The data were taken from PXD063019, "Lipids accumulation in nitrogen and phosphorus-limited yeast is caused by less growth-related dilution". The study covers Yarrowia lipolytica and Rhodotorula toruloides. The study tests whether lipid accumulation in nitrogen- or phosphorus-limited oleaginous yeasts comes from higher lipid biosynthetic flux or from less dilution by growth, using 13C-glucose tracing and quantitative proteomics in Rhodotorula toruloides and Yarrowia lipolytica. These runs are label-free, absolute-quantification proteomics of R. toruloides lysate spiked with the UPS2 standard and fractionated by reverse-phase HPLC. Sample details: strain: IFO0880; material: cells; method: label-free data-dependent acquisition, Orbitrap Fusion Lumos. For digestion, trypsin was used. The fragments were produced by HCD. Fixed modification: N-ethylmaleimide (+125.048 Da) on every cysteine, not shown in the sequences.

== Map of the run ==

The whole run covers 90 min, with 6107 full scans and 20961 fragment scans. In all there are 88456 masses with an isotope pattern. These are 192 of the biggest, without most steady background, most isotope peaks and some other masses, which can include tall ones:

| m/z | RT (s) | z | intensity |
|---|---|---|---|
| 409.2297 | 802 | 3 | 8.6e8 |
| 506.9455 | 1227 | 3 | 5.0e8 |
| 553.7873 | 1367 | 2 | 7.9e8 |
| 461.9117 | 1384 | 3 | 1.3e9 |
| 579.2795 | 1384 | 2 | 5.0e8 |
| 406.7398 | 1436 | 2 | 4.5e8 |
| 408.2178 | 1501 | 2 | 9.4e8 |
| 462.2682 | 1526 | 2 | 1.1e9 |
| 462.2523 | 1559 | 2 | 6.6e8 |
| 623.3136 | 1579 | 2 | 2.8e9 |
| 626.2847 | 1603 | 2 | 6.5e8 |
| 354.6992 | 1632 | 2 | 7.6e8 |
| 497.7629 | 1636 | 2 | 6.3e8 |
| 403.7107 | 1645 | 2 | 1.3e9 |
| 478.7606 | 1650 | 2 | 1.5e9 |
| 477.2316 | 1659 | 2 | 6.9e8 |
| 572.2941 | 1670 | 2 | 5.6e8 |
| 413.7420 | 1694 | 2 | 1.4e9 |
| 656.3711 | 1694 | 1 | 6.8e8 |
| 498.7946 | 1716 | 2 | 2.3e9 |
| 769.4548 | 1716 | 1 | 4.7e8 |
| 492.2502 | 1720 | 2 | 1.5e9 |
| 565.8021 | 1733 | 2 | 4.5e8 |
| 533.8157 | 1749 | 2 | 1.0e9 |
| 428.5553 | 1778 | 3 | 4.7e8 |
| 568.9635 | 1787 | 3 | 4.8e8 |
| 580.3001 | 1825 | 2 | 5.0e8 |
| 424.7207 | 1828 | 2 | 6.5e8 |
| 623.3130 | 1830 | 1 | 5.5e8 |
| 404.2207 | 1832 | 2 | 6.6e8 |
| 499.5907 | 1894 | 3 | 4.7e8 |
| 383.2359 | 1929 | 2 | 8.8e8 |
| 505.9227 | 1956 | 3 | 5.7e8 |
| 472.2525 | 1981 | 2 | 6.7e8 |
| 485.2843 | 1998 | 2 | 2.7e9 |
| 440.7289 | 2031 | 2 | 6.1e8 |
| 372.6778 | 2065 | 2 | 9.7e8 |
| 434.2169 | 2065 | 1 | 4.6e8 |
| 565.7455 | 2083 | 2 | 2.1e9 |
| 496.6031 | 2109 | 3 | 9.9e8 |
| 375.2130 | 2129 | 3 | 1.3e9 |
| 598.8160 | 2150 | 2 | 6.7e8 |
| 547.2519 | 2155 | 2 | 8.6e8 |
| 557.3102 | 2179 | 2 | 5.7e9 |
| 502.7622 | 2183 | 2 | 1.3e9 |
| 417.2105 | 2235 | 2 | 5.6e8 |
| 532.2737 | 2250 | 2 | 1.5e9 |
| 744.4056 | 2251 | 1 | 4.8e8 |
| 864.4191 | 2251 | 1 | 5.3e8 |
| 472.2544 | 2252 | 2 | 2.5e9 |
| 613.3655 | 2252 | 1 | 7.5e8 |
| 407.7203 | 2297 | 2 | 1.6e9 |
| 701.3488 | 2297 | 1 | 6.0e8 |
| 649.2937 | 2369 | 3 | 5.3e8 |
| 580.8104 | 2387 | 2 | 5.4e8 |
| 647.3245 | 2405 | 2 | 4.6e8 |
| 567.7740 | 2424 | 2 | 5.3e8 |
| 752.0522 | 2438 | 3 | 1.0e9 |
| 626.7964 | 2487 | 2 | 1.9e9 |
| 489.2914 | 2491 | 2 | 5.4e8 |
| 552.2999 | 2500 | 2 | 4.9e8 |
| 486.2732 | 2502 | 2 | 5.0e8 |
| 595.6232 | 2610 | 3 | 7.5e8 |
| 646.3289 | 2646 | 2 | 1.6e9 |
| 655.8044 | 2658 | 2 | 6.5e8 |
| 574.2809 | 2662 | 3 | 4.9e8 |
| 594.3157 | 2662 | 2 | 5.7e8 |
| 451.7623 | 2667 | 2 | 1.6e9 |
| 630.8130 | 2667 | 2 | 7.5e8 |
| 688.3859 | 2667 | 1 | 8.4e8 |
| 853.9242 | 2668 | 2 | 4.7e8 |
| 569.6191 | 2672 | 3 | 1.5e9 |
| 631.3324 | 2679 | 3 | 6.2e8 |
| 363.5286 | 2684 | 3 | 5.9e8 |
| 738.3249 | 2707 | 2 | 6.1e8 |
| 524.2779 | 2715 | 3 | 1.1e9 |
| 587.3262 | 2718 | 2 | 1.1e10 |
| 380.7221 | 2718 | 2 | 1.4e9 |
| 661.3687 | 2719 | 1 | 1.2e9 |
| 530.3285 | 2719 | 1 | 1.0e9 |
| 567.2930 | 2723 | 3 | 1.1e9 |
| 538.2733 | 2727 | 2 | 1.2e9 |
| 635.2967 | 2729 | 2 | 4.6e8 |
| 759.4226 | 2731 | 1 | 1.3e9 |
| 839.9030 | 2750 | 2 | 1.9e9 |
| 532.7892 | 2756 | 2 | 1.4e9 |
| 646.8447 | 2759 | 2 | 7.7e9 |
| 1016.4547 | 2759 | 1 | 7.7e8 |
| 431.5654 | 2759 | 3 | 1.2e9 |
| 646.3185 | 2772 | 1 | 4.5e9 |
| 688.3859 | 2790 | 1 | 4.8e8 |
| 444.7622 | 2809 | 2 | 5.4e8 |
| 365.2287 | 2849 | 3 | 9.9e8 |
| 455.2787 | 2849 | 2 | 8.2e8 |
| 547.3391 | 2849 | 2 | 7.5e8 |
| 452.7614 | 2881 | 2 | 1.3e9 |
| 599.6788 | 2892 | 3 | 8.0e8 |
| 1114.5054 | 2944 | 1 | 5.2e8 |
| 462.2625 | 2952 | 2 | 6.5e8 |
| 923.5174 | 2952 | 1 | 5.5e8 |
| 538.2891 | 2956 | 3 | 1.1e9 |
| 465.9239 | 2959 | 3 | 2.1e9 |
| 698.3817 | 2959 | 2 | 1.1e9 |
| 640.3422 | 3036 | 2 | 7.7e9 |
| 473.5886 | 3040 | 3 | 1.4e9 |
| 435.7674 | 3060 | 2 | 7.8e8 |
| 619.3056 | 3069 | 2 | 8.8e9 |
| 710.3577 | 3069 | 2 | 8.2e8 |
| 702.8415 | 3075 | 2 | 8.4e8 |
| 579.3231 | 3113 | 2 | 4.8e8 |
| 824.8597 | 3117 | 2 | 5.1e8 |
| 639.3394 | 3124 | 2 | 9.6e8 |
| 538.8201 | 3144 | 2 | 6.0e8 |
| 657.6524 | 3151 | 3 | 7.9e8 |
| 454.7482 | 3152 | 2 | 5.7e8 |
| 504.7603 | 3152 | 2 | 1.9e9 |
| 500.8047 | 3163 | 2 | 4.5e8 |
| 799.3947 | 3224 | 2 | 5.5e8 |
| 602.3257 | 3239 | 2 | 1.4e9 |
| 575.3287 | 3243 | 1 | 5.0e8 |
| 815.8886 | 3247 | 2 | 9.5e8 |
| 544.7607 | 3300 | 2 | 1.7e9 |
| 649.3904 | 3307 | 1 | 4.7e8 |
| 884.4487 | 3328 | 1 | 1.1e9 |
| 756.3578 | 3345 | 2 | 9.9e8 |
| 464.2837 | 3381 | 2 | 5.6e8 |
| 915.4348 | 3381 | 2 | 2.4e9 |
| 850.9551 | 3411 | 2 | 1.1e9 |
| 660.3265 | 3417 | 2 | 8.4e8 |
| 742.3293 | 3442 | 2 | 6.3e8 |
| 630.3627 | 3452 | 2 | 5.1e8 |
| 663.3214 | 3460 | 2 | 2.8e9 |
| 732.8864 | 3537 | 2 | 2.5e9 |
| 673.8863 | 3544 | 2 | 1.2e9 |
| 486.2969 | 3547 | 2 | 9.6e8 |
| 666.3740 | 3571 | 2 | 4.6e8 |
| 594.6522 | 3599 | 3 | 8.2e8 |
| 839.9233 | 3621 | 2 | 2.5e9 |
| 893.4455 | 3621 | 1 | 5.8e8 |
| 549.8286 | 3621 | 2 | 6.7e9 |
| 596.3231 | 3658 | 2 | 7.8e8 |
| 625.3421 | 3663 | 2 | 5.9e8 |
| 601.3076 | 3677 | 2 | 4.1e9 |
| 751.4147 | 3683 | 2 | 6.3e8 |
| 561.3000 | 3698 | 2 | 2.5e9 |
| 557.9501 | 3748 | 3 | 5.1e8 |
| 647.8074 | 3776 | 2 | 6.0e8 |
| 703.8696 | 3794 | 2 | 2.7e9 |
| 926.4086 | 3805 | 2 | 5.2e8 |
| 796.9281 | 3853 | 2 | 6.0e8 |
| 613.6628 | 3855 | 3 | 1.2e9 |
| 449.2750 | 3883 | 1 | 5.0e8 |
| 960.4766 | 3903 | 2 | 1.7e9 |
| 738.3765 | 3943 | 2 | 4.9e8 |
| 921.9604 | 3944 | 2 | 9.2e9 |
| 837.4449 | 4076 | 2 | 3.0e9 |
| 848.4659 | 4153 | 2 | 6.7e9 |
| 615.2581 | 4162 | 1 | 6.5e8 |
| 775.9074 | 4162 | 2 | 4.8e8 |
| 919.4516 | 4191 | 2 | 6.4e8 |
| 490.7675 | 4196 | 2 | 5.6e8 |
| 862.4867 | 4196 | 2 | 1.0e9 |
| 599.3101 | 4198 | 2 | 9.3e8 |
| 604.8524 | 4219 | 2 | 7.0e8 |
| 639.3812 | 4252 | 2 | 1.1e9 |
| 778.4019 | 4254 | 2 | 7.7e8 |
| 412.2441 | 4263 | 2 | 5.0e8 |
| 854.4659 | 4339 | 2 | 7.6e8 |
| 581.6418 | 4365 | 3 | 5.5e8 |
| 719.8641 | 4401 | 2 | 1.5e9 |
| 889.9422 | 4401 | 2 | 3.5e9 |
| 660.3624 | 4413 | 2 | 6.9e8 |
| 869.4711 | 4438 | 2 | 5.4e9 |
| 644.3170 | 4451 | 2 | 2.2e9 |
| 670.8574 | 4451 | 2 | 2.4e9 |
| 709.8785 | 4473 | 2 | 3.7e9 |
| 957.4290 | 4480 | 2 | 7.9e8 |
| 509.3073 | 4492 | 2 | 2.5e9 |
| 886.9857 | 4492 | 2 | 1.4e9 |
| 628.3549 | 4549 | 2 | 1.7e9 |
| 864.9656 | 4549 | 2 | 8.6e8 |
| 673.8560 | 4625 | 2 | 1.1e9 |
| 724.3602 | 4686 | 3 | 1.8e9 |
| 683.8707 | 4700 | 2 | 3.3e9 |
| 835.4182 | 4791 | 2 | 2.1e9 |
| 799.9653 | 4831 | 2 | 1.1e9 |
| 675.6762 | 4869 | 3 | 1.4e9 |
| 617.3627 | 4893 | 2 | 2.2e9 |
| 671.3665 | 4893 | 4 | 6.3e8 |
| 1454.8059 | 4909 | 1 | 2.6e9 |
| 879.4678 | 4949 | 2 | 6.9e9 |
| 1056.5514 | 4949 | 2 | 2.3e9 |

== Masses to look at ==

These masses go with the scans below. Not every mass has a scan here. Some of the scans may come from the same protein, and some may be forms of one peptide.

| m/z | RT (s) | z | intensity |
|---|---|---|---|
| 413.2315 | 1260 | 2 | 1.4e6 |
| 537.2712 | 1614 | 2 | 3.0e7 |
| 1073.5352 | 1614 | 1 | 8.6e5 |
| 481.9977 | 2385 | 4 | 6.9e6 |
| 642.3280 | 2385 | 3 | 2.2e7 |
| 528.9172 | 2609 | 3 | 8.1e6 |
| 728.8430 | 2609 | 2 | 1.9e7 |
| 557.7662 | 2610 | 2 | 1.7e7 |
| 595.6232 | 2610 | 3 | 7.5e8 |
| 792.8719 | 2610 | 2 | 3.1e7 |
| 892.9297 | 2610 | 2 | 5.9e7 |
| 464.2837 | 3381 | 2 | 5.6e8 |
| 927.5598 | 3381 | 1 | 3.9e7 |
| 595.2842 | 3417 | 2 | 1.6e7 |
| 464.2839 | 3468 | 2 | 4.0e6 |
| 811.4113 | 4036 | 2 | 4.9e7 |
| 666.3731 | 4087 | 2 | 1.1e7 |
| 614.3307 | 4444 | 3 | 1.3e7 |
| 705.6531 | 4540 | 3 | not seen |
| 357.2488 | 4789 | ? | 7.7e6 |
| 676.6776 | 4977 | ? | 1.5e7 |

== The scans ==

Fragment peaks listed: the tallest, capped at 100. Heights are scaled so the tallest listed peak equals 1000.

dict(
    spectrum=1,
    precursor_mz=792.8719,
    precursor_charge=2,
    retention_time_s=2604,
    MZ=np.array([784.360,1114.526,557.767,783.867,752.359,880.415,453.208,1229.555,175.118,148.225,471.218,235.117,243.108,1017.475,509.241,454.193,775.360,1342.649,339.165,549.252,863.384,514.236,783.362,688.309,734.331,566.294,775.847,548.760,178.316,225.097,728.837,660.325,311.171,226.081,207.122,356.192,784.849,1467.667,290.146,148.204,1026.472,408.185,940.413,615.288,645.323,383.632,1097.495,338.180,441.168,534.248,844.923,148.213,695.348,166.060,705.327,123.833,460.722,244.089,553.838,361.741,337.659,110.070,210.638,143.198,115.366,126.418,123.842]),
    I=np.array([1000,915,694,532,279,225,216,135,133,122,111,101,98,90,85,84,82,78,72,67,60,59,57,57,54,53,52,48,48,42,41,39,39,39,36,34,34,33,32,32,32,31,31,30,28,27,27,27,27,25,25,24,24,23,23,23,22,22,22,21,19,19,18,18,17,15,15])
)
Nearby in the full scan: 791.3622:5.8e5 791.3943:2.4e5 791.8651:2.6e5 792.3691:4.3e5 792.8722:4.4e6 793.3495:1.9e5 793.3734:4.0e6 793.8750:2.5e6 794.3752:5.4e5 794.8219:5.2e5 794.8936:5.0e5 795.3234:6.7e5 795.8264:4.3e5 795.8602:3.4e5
Ions assigned:
y1 175.118
y2 290.146
y4 566.294
y5 695.348
y6 752.359
y7 880.415
y8 1017.475
y8^2 509.241
y9 1114.526
y9^2 557.767
y10 1229.555
y10^2 615.288
y11 1342.649
y12^2 728.837
b2 243.108
b3 356.192
b4 471.218
b6 705.327
y7-NH3 863.384
y9-NH3 1097.495
y9-H2O^2 548.760
y9-NH3^2 549.252
b2-H2O 225.097
b2-NH3 226.081
b3-H2O 338.180
b3-NH3 339.165
b4-H2O 453.208
b4-NH3 454.193
b6-NH3 688.309
precursor-H2O^2 783.867
precursor-NH3^2 784.360
int PH-CO 207.122
int PH 235.117
imm H 110.070
Candidates, best first: {"QNLDPHQGEYIDR": 0.99}
Protein: Eukaryotic translation initiation factor 3 subunit C (NIP1, A0A2T0AEI7)

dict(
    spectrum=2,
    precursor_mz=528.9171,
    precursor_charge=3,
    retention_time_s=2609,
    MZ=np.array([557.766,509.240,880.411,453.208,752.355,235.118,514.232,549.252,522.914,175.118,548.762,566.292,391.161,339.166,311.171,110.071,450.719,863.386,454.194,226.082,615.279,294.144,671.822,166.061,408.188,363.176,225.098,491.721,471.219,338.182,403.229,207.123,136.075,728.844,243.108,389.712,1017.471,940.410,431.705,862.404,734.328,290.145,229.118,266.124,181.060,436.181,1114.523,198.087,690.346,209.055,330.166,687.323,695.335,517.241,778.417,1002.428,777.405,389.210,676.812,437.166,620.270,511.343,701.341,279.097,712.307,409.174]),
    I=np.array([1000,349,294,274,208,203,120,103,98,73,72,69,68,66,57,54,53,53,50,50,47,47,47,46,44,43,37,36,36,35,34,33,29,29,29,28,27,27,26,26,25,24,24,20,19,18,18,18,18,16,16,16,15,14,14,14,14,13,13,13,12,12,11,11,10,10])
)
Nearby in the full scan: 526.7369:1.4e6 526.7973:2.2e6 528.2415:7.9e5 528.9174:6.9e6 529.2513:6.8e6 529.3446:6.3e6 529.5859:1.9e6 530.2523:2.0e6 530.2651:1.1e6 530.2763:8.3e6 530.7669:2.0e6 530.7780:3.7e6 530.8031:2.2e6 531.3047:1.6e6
The same neutral mass as scan 1, at another charge and at about the same time. Recurring here: scan 1's y6, y7, y8, y8^2, y9, y9^2, y10^2 and y12^2.
Ions assigned:
y1 175.118
y2 290.145
y3 403.229
y4 566.292
y5 695.335
y6 752.355
y7 880.411
y8 1017.471
y8^2 509.240
y9 1114.523
y9^2 557.766
y10^2 615.279
y11^2 671.822
y12^2 728.844
b2 243.108
b4 471.219
y7-H2O 862.404
y7-NH3 863.386
y7-H2O^2 431.705
y9-H2O^2 548.762
y9-NH3^2 549.252
b2-H2O 225.098
b2-NH3 226.082
b3-H2O 338.182
b3-NH3 339.166
b4-H2O 453.208
b4-NH3 454.194
b6-H2O 687.323
b7-H2O^2 408.188
b9-NH3 1002.428
precursor-H2O^3 522.914
int PH-CO 207.123
int LD 229.118
int PH 235.118
int HQ 266.124
int PHQ 363.176
int PHQGEY 712.307
imm H 110.071
imm Y 136.075
Candidates, best first: {"QNLDPHQGEYIDR": 0.99}
Protein: Eukaryotic translation initiation factor 3 subunit C (NIP1, A0A2T0AEI7)

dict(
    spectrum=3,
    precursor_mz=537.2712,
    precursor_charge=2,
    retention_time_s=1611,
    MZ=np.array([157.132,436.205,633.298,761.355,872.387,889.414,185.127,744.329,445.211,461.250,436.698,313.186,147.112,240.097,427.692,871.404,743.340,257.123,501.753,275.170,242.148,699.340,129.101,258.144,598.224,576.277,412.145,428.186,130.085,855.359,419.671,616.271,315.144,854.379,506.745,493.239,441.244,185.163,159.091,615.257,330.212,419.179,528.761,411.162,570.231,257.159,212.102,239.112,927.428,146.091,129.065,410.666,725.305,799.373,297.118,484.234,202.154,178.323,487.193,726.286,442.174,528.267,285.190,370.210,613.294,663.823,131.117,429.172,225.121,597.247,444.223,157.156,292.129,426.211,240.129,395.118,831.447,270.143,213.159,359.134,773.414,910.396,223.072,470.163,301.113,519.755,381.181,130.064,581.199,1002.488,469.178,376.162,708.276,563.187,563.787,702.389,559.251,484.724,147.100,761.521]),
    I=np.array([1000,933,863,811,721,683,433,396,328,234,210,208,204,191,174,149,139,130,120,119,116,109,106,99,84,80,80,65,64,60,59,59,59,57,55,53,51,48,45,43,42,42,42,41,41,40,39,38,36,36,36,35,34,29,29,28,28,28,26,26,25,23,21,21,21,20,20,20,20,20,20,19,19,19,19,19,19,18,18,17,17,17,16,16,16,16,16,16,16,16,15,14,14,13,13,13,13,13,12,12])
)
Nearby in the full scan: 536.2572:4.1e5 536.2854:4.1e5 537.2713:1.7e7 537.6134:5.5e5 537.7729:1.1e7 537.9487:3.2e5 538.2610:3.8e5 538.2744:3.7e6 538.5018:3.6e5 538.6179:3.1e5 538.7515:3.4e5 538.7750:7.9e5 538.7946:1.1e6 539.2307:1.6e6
Ions assigned:
y1 147.112
y2 275.170
y3 461.250
y4 576.277
y5 633.298
y6 761.355
y6^2 381.181
y7 889.414
y7^2 445.211
y8 1002.488
y8^2 501.753
b2 185.127
b3 313.186
b4 441.244
b6 613.294
b7 799.373
b8 927.428
y1-H2O 129.101
y1-NH3 130.085
y2-H2O 257.159
y2-NH3 258.144
y3-NH3 444.223
y4-NH3 559.251
y5-NH3 616.271
y6-H2O 743.340
y6-NH3 744.329
y7-H2O 871.404
y7-NH3 872.387
y7-H2O^2 436.205
y7-NH3^2 436.698
y8-NH3^2 493.239
b8-NH3 910.396
a2 157.132
a3 285.190
precursor-H2O^2 528.267
precursor-NH3^2 528.761
int LQ 242.148
int QQ 257.123
int QGD 301.113
int WQ 315.144
int GDW 359.134
int LQQ 370.210
int QQGD 429.172
int QGDW 487.193
imm W 159.091
Candidates, best first: {"ALQQGDWQK": 0.99}
Protein: Eukaryotic translation initiation factor 3 subunit C (NIP1, A0A2T0AEI7)

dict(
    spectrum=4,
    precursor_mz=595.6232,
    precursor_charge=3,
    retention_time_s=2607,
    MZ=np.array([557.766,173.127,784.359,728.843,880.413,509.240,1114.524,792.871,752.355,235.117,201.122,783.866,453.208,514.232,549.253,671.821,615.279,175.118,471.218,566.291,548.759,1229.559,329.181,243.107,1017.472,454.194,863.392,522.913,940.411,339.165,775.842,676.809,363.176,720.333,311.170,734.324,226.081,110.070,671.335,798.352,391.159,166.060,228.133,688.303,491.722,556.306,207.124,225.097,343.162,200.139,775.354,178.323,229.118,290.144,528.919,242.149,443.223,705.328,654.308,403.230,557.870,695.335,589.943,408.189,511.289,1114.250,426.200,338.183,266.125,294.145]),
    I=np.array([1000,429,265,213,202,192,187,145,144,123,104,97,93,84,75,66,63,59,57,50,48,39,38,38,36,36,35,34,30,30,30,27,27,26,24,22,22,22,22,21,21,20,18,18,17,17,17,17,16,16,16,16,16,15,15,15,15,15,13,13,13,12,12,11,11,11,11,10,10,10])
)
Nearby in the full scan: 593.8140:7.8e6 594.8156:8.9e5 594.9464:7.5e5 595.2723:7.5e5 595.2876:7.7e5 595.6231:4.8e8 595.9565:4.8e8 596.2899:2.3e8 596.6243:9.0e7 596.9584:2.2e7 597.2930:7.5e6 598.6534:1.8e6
Against scan 2, the neutral mass is about 200.12 Da heavier. The two peak together, so the shorter may have broken off the longer in the ion source. The peaks in common include that scan's y7, y8, y8^2, y9, y9^2, y10^2, y11^2 and y12^2. Shifted by that mass: scan 2's b2 to 443.223 (b4 here), b4 to 671.335 (b6 here).
Ions assigned:
y1 175.118
y2 290.144
y3 403.230
y4 566.291
y5 695.335
y6 752.355
y7 880.413
y8 1017.472
y8^2 509.240
y9 1114.524
y9^2 557.766
y10 1229.559
y10^2 615.279
y11^2 671.821
y12^2 728.843
y13^2 792.871
y13^3 528.919
b2 201.122
b3 329.181
b4 443.223
b5 556.306
b6 671.335
y5-H2O^2 339.165
y7-NH3 863.392
y9-H2O^2 548.759
y9-NH3^2 549.253
y12-NH3^2 720.333
y13-H2O^2 783.866
y13-NH3^2 784.359
b3-H2O 311.170
b4-NH3 426.200
b6-NH3 654.308
a2 173.127
precursor-NH3^3 589.943
int NL-CO 200.139
int PH-CO 207.124
int NL 228.133
int LD 229.118
int PH 235.117
int LQ 242.149
int QN 243.107
int HQ 266.125
int NLD 343.162
int PHQ 363.176
int QNLD 471.218
imm H 110.070
Candidates, best first: {"SLQNLDPHQGEYIDR": 0.99}
Protein: Eukaryotic translation initiation factor 3 subunit C (NIP1, A0A2T0AEI7)

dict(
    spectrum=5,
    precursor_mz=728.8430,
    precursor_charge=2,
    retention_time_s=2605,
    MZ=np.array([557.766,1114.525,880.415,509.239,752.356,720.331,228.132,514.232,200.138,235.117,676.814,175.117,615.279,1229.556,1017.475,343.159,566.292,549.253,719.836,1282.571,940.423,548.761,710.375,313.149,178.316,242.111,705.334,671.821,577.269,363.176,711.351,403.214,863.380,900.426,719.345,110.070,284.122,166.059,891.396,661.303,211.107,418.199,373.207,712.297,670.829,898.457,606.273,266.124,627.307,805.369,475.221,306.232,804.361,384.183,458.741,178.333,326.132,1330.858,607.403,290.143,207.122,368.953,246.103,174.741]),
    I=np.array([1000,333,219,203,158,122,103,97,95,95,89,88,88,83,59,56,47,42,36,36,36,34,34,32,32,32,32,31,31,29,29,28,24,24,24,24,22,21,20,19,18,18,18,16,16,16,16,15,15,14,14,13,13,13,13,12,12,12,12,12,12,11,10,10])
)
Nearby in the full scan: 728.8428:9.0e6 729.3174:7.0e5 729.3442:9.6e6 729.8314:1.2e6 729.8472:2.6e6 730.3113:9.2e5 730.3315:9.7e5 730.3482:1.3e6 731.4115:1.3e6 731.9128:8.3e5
Compared with scan 1, this peptide measures about 128.06 Da lighter. The two peak together, so the shorter may have broken off the longer in the ion source. The peaks in common include scan 1's y6, y7, y8, y8^2, y9, y9^2, y10 and y10^2. Moved by the same mass: that scan's b3 to 228.132 (b2 here), b4 to 343.159 (b3 here), b6 to 577.269 (b5 here).
Ions assigned:
y1 175.117
y2 290.143
y4 566.292
y6 752.356
y7 880.415
y8 1017.475
y8^2 509.239
y9 1114.525
y9^2 557.766
y10 1229.556
y10^2 615.279
y11^2 671.821
b2 228.132
b3 343.159
b5 577.269
b6 705.334
b8 891.396
b11 1282.571
y7-NH3 863.380
y9-H2O^2 548.761
y9-NH3^2 549.253
y10-H2O^2 606.273
b2-NH3 211.107
b3-NH3 326.132
a2 200.138
precursor-H2O^2 719.836
precursor-NH3^2 720.331
int PH-CO 207.122
int PH 235.117
int HQ 266.124
int PHQ 363.176
imm H 110.070
Candidates, best first: {"NLDPHQGEYIDR": 0.99}
Protein: Eukaryotic translation initiation factor 3 subunit C (NIP1, A0A2T0AEI7)

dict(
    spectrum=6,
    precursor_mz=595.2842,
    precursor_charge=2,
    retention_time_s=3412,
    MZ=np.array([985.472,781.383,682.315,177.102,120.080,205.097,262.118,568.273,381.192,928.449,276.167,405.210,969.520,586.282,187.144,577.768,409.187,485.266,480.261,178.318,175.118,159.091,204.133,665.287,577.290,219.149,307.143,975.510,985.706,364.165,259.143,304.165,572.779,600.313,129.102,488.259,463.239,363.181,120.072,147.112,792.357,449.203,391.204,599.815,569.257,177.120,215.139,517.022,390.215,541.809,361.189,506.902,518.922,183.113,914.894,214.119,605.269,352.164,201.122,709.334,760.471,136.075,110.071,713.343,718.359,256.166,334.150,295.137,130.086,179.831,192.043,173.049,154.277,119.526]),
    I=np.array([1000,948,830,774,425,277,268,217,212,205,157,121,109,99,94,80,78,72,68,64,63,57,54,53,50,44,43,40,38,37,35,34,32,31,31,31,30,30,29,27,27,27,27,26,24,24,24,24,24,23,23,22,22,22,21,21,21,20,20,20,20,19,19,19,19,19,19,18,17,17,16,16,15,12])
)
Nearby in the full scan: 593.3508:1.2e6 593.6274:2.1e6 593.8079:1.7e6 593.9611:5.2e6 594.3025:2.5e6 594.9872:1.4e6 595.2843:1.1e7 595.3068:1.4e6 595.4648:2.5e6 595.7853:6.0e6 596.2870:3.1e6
Ions assigned:
y1 175.118
y2 276.167
y3 405.210
y4 568.273
y5 682.315
y6 781.383
y7 928.449
y8 985.472
b2 205.097
b3 262.118
b4 409.187
y2-NH3 259.143
y5-NH3 665.287
b6-NH3 605.269
a2 177.102
a4 381.192
precursor-H2O^2 586.282
int VN 214.119
int GFV 304.165
int FGF 352.164
int FVN 361.189
imm F 120.080
imm Y 136.075
Candidates, best first: {"GFGFVNYETR": 0.99}
Protein: RRM domain-containing protein (AAT19DRAFT_10588, A0A2S9ZZ51)

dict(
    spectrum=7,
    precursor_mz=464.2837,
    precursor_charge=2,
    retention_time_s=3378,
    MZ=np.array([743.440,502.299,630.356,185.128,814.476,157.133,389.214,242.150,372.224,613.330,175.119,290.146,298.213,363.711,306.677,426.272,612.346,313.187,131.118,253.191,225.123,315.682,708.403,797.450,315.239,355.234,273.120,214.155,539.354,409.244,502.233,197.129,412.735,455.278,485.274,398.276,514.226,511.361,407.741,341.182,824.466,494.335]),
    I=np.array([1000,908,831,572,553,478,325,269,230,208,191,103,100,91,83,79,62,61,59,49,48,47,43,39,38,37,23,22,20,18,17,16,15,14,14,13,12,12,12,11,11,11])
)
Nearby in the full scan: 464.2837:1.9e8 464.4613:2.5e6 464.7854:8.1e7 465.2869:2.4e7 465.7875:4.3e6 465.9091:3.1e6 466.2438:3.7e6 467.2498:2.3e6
Ions assigned:
y1 175.119
y2 290.146
y3 389.214
y4 502.299
y5 630.356
y5^2 315.682
y6 743.440
y6^2 372.224
y7 814.476
y7^2 407.741
b2 185.128
b3 298.213
b4 426.272
b5 539.354
y2-NH3 273.120
y4-NH3 485.274
y5-H2O 612.346
y5-NH3 613.330
y5-H2O^2 306.677
y6-NH3^2 363.711
y7-NH3 797.450
b4-NH3 409.244
a2 157.133
a4 398.276
a5 511.361
precursor-H2O^2 455.278
int LQ-CO 214.155
int LQ 242.150
int ALQ 313.187
int LQL 355.234
Candidates, best first: {"LALQLVDR": 0.99}
Protein: Eukaryotic translation initiation factor 3 subunit C (NIP1, A0A2T0AEI7)

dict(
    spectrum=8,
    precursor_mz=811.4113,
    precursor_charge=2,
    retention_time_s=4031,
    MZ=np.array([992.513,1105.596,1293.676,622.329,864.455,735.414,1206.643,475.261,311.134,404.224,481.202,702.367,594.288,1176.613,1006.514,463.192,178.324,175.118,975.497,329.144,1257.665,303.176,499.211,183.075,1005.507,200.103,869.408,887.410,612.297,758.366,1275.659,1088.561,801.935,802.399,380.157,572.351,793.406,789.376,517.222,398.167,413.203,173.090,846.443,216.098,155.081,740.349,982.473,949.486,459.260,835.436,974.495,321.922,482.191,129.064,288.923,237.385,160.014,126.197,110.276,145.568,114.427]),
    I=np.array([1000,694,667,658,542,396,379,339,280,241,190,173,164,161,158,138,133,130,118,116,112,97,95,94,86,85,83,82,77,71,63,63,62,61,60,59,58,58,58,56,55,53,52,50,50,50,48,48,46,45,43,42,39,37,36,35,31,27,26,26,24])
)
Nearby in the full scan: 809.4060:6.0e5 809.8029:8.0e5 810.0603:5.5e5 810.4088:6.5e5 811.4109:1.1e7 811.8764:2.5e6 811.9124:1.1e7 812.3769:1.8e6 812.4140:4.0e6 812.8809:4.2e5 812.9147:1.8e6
Ions assigned:
y1 175.118
y2 303.176
y3 404.224
y4 475.261
y5 622.329
y6 735.414
y7 864.455
y8 992.513
y9 1105.596
y10 1206.643
y11 1293.676
b3 329.144
b5 517.222
b7 758.366
b8 887.410
y7-H2O 846.443
y8-H2O 974.495
y9-NH3 1088.561
y11-H2O 1275.659
y12-H2O^2 702.367
b2-H2O 183.075
b3-H2O 311.134
b4-H2O 398.167
b5-H2O 499.211
b6-H2O 612.297
b7-H2O 740.349
b9-H2O 982.473
a2 173.090
precursor-H2O^2 802.399
int AQ 200.103
int QS 216.098
Candidates, best first: {"EAQSTLQEIFATQR": 0.99}
Protein: Eukaryotic translation initiation factor 3 subunit C (NIP1, A0A2T0AEI7)

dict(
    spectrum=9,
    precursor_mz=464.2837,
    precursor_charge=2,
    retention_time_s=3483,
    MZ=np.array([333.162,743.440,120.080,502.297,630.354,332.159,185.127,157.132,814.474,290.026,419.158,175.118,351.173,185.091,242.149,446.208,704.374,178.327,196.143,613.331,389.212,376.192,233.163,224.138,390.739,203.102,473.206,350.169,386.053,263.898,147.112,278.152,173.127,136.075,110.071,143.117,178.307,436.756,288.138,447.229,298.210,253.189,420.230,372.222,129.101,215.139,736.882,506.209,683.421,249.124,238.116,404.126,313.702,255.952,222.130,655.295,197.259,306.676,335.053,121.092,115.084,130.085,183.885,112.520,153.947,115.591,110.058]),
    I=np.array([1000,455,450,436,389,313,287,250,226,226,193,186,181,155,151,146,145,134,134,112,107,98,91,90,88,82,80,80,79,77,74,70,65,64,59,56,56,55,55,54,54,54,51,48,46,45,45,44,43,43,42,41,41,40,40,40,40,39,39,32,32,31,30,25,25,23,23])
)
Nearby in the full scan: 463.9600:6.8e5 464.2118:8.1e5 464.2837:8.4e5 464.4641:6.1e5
The same precursor as scan 7, but 2 min later. Shared peaks include scan 7's b3, y1, y3, y4, y5, y6, y6^2 and y7.
Ions assigned:
y1 175.118
y3 389.212
y4 502.297
y5 630.354
y6 743.440
y6^2 372.222
y7 814.474
b2 185.127
b3 298.210
y5-NH3 613.331
y5-H2O^2 306.676
a2 157.132
Candidates, best first: {"LALQLVDR": 0.99}
Protein: Eukaryotic translation initiation factor 3 subunit C (NIP1, A0A2T0AEI7)

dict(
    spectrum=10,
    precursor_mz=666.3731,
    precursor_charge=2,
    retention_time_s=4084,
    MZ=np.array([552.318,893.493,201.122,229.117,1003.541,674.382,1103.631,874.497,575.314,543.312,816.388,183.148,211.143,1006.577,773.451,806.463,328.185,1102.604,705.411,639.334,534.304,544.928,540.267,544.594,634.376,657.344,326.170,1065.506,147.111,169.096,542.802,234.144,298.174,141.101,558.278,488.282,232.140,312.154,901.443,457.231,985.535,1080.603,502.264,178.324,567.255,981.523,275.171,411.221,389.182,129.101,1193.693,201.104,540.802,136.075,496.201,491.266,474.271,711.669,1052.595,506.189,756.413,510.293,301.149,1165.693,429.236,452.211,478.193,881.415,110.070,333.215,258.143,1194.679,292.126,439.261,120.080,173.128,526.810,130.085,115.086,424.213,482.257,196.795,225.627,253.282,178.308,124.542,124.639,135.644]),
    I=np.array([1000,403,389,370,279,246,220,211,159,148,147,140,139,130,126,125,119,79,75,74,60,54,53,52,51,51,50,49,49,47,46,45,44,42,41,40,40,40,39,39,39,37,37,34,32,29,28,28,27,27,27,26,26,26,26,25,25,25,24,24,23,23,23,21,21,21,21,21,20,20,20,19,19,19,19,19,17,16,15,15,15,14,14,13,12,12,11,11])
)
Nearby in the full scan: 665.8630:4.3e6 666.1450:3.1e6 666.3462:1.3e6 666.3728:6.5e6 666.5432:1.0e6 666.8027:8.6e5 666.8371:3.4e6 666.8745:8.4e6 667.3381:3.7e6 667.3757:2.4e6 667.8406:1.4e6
Ions assigned:
y1 147.111
y2 234.144
y3 333.215
y6 634.376
y7 705.411
y8 806.463
y9 893.493
y10 1006.577
y11 1103.631
y11^2 552.318
b2 229.117
b3 326.170
b4 439.261
y1-H2O 129.101
y1-NH3 130.085
y11-H2O^2 543.312
b10-H2O 981.523
b11-H2O 1080.603
a2 201.122
a3 298.174
int LP-CO 183.148
int LP 211.143
Candidates, best first: {"DLPLSTATSIVSK": 0.99}
Protein: Eukaryotic translation initiation factor 3 subunit C (NIP1, A0A2T0AEI7)

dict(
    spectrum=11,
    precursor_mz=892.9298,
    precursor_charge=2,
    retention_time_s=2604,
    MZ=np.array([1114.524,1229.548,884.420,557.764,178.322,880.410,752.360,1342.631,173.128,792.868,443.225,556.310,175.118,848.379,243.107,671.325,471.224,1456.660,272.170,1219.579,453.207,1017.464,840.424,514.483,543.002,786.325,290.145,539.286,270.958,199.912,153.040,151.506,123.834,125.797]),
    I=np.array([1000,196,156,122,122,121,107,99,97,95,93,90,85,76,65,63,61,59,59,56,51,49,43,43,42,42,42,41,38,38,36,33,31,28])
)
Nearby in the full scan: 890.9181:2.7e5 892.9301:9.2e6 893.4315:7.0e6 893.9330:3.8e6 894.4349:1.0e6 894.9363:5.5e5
The same neutral mass as scan 4, in a different charge state and at about the same time. Shared peaks include scan 4's y2, y6, y7, y8, y9, y9^2, y10 and y13^2.
Ions assigned:
y1 175.118
y2 290.145
y6 752.360
y7 880.410
y8 1017.464
y9 1114.524
y9^2 557.764
y10 1229.548
y11 1342.631
y12 1456.660
y13^2 792.868
b4 443.225
b5 556.310
b6 671.325
b11 1219.579
b5-NH3 539.286
a2 173.128
precursor-NH3^2 884.420
int QN 243.107
Candidates, best first: {"SLQNLDPHQGEYIDR": 0.99}
Protein: Eukaryotic translation initiation factor 3 subunit C (NIP1, A0A2T0AEI7)

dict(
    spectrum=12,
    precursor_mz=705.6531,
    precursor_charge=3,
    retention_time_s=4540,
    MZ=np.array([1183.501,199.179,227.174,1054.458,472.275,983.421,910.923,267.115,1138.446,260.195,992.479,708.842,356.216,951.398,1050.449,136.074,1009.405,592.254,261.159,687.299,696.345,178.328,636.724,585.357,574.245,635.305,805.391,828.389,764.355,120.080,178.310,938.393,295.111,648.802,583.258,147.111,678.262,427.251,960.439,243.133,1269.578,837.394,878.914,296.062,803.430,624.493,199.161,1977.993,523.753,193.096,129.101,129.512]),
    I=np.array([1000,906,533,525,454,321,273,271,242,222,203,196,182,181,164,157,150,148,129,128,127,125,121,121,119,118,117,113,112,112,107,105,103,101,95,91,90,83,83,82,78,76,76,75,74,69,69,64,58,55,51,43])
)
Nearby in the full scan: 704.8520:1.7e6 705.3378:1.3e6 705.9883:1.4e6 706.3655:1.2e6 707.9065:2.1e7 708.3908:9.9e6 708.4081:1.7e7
Ions assigned:
y5 764.355
y10^2 635.305
y11^2 708.842
y13^2 837.394
y14^2 910.923
b2 295.111
y13-CH4SO^2 805.391
y13-H2O^2 828.389
a2 267.115
imm F 120.080
imm Y 136.074
Candidates, best first: {"MYFEQFGPITHCTIM[+15.9949]R": 0.90}
Protein: RRM domain-containing protein (AAT19DRAFT_10588, A0A2S9ZZ51)

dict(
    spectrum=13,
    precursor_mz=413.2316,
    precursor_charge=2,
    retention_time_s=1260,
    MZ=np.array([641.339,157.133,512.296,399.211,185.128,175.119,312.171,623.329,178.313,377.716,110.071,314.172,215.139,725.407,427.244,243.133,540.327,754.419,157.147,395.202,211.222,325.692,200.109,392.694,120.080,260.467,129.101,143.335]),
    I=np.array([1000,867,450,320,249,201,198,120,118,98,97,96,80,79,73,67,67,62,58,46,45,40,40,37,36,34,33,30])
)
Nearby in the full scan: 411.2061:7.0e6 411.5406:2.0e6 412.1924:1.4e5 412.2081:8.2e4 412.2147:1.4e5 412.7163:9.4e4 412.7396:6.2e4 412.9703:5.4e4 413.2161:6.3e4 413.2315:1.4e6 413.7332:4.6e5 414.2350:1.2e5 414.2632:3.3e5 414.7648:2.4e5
Ions assigned:
y1 175.119
y3 399.211
y4 512.296
y5 641.339
y6 754.419
y6^2 377.716
b2 185.128
b3 314.172
y5-H2O 623.329
y5-H2O^2 312.171
a2 157.133
int LE-CO 215.139
int LE 243.133
imm H 110.071
Candidates, best first: {"ALELSHR": 0.99}
Protein: RHTO0S20e02102g1_1 (RHTO0S_20e02102g, A0A061BFQ1)

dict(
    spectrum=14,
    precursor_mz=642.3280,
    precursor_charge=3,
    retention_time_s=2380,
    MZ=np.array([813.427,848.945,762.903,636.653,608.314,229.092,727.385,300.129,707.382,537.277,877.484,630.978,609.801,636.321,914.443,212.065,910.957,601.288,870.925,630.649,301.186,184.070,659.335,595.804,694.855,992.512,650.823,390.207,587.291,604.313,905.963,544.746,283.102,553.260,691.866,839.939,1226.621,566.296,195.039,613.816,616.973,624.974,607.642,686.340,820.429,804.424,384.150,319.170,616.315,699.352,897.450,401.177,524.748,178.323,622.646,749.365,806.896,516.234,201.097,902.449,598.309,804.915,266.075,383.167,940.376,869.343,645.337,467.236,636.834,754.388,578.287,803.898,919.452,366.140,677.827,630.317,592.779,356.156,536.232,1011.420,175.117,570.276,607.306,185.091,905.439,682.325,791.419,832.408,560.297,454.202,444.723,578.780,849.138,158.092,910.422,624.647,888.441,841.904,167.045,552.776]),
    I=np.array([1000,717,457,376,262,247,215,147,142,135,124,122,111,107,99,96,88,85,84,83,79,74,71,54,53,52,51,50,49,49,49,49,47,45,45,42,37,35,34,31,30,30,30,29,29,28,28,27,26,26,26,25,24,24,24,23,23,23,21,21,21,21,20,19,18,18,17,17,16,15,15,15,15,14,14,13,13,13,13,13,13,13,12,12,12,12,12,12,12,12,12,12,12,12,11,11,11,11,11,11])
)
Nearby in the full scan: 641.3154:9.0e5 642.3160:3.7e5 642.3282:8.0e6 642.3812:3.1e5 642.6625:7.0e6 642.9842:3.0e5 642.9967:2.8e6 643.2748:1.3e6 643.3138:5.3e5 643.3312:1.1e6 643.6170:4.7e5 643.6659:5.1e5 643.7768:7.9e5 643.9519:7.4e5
Ions assigned:
y1 175.117
y3 319.170
y4 390.207
y5 537.277
y6 608.314
y7 707.382
y9 877.484
y10 992.512
y12 1226.621
y12^2 613.816
y13^2 691.866
y14^2 727.385
y15^2 762.903
y16^2 813.427
y17^2 848.945
y17^3 566.296
y18^2 905.963
y18^3 604.313
b2 229.092
b3 300.129
b4 401.177
b7 699.352
b9^2 467.236
b10^2 524.748
b11^2 553.260
b12^2 609.801
b13^2 659.335
b14^2 694.855
b16^2 803.898
y1-NH3 158.092
y15-NH3^2 754.388
y16-H2O^2 804.424
y16-NH3^2 804.915
y17-H2O^2 839.939
y18-NH3^2 897.450
b2-NH3 212.065
b3-NH3 283.102
b4-H2O 383.167
b4-NH3 384.150
b5-H2O 454.202
b7-NH3 682.325
b10-NH3^2 516.234
b11-NH3^2 544.746
b12-NH3^2 601.288
b13-NH3^2 650.823
b14-NH3^2 686.340
a2 201.097
precursor-H2O^3 636.321
precursor-NH3^3 636.653
Candidates, best first: {"NNATAARPHDGLVAFASGR": 0.99}
Protein: Elongator complex protein 2 (AAT19DRAFT_14918, A0A2T0A963)

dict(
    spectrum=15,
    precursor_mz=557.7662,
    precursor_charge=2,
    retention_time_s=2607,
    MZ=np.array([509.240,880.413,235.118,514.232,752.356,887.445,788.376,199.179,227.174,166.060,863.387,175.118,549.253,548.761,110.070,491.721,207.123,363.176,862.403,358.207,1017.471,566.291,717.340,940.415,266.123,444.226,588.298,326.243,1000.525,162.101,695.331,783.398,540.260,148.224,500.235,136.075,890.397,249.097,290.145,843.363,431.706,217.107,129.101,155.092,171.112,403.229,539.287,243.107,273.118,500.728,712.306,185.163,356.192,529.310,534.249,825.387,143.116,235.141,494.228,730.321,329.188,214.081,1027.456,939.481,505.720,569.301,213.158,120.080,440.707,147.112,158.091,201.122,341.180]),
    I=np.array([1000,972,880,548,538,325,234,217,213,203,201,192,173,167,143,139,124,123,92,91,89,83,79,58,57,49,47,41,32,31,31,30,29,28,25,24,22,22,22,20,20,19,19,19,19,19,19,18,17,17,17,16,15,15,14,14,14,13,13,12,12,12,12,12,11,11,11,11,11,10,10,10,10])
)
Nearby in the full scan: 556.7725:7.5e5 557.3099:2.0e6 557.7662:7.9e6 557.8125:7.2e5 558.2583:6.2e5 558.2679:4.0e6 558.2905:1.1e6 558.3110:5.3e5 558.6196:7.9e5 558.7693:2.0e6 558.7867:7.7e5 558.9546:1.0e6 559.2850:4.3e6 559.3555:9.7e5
Compared with scan 5, the neutral mass is about 342.15 Da lighter. The two peak together, so the shorter may have broken off the longer in the ion source. Shared peaks include that scan's y1, y2, y4, y6, y7, y8 and y8^2. Moved by the same mass: scan 5's b5 to 235.118 (b2 here), b6 to 363.176 (b3 here), b11 to 940.415 (b8 here).
Ions assigned:
y1 175.118
y2 290.145
y3 403.229
y4 566.291
y5 695.331
y6 752.356
y7 880.413
y7^2 440.707
y8 1017.471
y8^2 509.240
b2 235.118
b3 363.176
b6 712.306
b7 825.387
b8 940.415
y1-NH3 158.091
y2-NH3 273.118
y7-H2O 862.403
y7-NH3 863.387
y7-H2O^2 431.706
y8-H2O^2 500.235
y8-NH3^2 500.728
b2-H2O 217.107
a2 207.123
precursor-H2O^2 548.761
int HQ 266.123
imm H 110.070
imm Y 136.075
Candidates, best first: {"PHQGEYIDR": 0.99}
Protein: Eukaryotic translation initiation factor 3 subunit C (NIP1, A0A2T0AEI7)

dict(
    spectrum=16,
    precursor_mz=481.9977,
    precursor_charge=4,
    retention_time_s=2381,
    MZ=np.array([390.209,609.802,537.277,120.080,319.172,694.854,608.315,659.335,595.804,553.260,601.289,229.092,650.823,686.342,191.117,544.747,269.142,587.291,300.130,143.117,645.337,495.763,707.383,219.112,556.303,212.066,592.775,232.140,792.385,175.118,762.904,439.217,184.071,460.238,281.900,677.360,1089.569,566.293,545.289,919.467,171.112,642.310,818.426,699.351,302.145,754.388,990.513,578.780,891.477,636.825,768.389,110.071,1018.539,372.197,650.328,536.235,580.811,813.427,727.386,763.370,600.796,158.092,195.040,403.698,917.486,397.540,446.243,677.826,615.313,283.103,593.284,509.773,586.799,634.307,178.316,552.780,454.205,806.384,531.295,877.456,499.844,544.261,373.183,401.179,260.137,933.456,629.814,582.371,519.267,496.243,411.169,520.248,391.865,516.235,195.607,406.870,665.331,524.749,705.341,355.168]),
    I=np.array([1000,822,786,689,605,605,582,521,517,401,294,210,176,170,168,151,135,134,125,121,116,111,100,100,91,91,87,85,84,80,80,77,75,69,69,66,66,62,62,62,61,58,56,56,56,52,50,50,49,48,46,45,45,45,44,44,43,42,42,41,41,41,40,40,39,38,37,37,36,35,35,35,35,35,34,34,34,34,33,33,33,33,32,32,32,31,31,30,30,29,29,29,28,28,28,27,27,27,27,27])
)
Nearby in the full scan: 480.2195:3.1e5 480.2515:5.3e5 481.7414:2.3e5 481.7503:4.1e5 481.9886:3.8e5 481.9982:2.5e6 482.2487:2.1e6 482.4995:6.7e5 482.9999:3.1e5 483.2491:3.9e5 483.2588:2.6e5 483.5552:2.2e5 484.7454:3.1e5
The same neutral mass as scan 14, in a different charge state and at about the same time. Shared peaks include that scan's y3, y4, y5, y6, y7, y14^2, y15^2 and y16^2.
Ions assigned:
y1 175.118
y2 232.140
y3 319.172
y4 390.209
y4^2 195.607
y5 537.277
y5^2 269.142
y6 608.315
y7 707.383
y14^2 727.386
y15^2 762.904
y16^2 813.427
b2 229.092
b3 300.130
b4 401.179
b7 699.351
b9 933.456
b10^2 524.749
b11^2 553.260
b12^2 609.802
b12^3 406.870
b13^2 659.335
b14^2 694.854
b15^2 768.389
y1-NH3 158.092
y3-NH3 302.145
y4-H2O 372.197
y4-NH3 373.183
y5-H2O 519.267
y5-NH3 520.248
y5-H2O^2 260.137
y15-NH3^2 754.388
b2-NH3 212.066
b3-NH3 283.103
b5-H2O 454.205
b10-NH3^2 516.235
b11-NH3^2 544.747
b12-H2O^2 600.796
b12-NH3^2 601.289
b13-H2O^2 650.328
b13-NH3^2 650.823
b14-NH3^2 686.342
int GL-CO 143.117
int GL 171.112
int AF-CO 191.117
int AF 219.112
imm H 110.071
imm F 120.080
Candidates, best first: {"NNATAARPHDGLVAFASGR": 0.98}
Protein: Elongator complex protein 2 (AAT19DRAFT_14918, A0A2T0A963)

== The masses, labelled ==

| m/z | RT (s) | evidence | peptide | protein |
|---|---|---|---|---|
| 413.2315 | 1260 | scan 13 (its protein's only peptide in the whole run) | ALELSHR | RHTO0S20e02102g1_1 (A0A061BFQ1) (rests on one peptide) |
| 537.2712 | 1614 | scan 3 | ALQQGDWQK | NIP1 |
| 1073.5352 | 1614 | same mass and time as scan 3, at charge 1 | ALQQGDWQK | NIP1 |
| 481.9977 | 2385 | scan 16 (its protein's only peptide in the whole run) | NNATAARPHDGLVAFASGR | Elongator complex protein 2 (A0A2T0A963) (rests on one peptide) |
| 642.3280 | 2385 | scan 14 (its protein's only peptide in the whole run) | NNATAARPHDGLVAFASGR | Elongator complex protein 2 (A0A2T0A963) (rests on one peptide) |
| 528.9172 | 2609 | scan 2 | QNLDPHQGEYIDR | NIP1 |
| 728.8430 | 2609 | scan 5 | NLDPHQGEYIDR | NIP1 |
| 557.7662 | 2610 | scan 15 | PHQGEYIDR | NIP1 |
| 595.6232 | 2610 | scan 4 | SLQNLDPHQGEYIDR | NIP1 |
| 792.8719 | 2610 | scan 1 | QNLDPHQGEYIDR | NIP1 |
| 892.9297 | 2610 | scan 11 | SLQNLDPHQGEYIDR | NIP1 |
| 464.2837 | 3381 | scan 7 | LALQLVDR | NIP1 |
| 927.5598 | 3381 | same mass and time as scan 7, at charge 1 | LALQLVDR | NIP1 |
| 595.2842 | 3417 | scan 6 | GFGFVNYETR | RRM domain-containing protein (A0A2S9ZZ51) |
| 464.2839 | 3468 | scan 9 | LALQLVDR | NIP1 |
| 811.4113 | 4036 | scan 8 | EAQSTLQEIFATQR | NIP1 |
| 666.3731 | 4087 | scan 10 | DLPLSTATSIVSK | NIP1 |
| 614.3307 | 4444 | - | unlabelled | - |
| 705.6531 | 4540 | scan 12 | MYFEQFGPITHCTIM[+15.9949]R | RRM domain-containing protein (A0A2S9ZZ51) |
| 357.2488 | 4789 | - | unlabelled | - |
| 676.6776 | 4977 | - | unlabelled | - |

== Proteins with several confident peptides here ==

- Scans 1, 2, 3, 4, 5, 7, 8, 9, 10, 11 and 15: 8 peptides of Eukaryotic translation initiation factor 3 subunit C (NIP1, A0A2T0AEI7). These scans cover residues 339-353, 513-526, 631-639, 696-708 and 753-760 of its 834 residues.
- Scans 6 and 12: 2 peptides of RRM domain-containing protein (AAT19DRAFT_10588, A0A2S9ZZ51). These scans cover residues 138-153 and 246-255 of its 542 residues.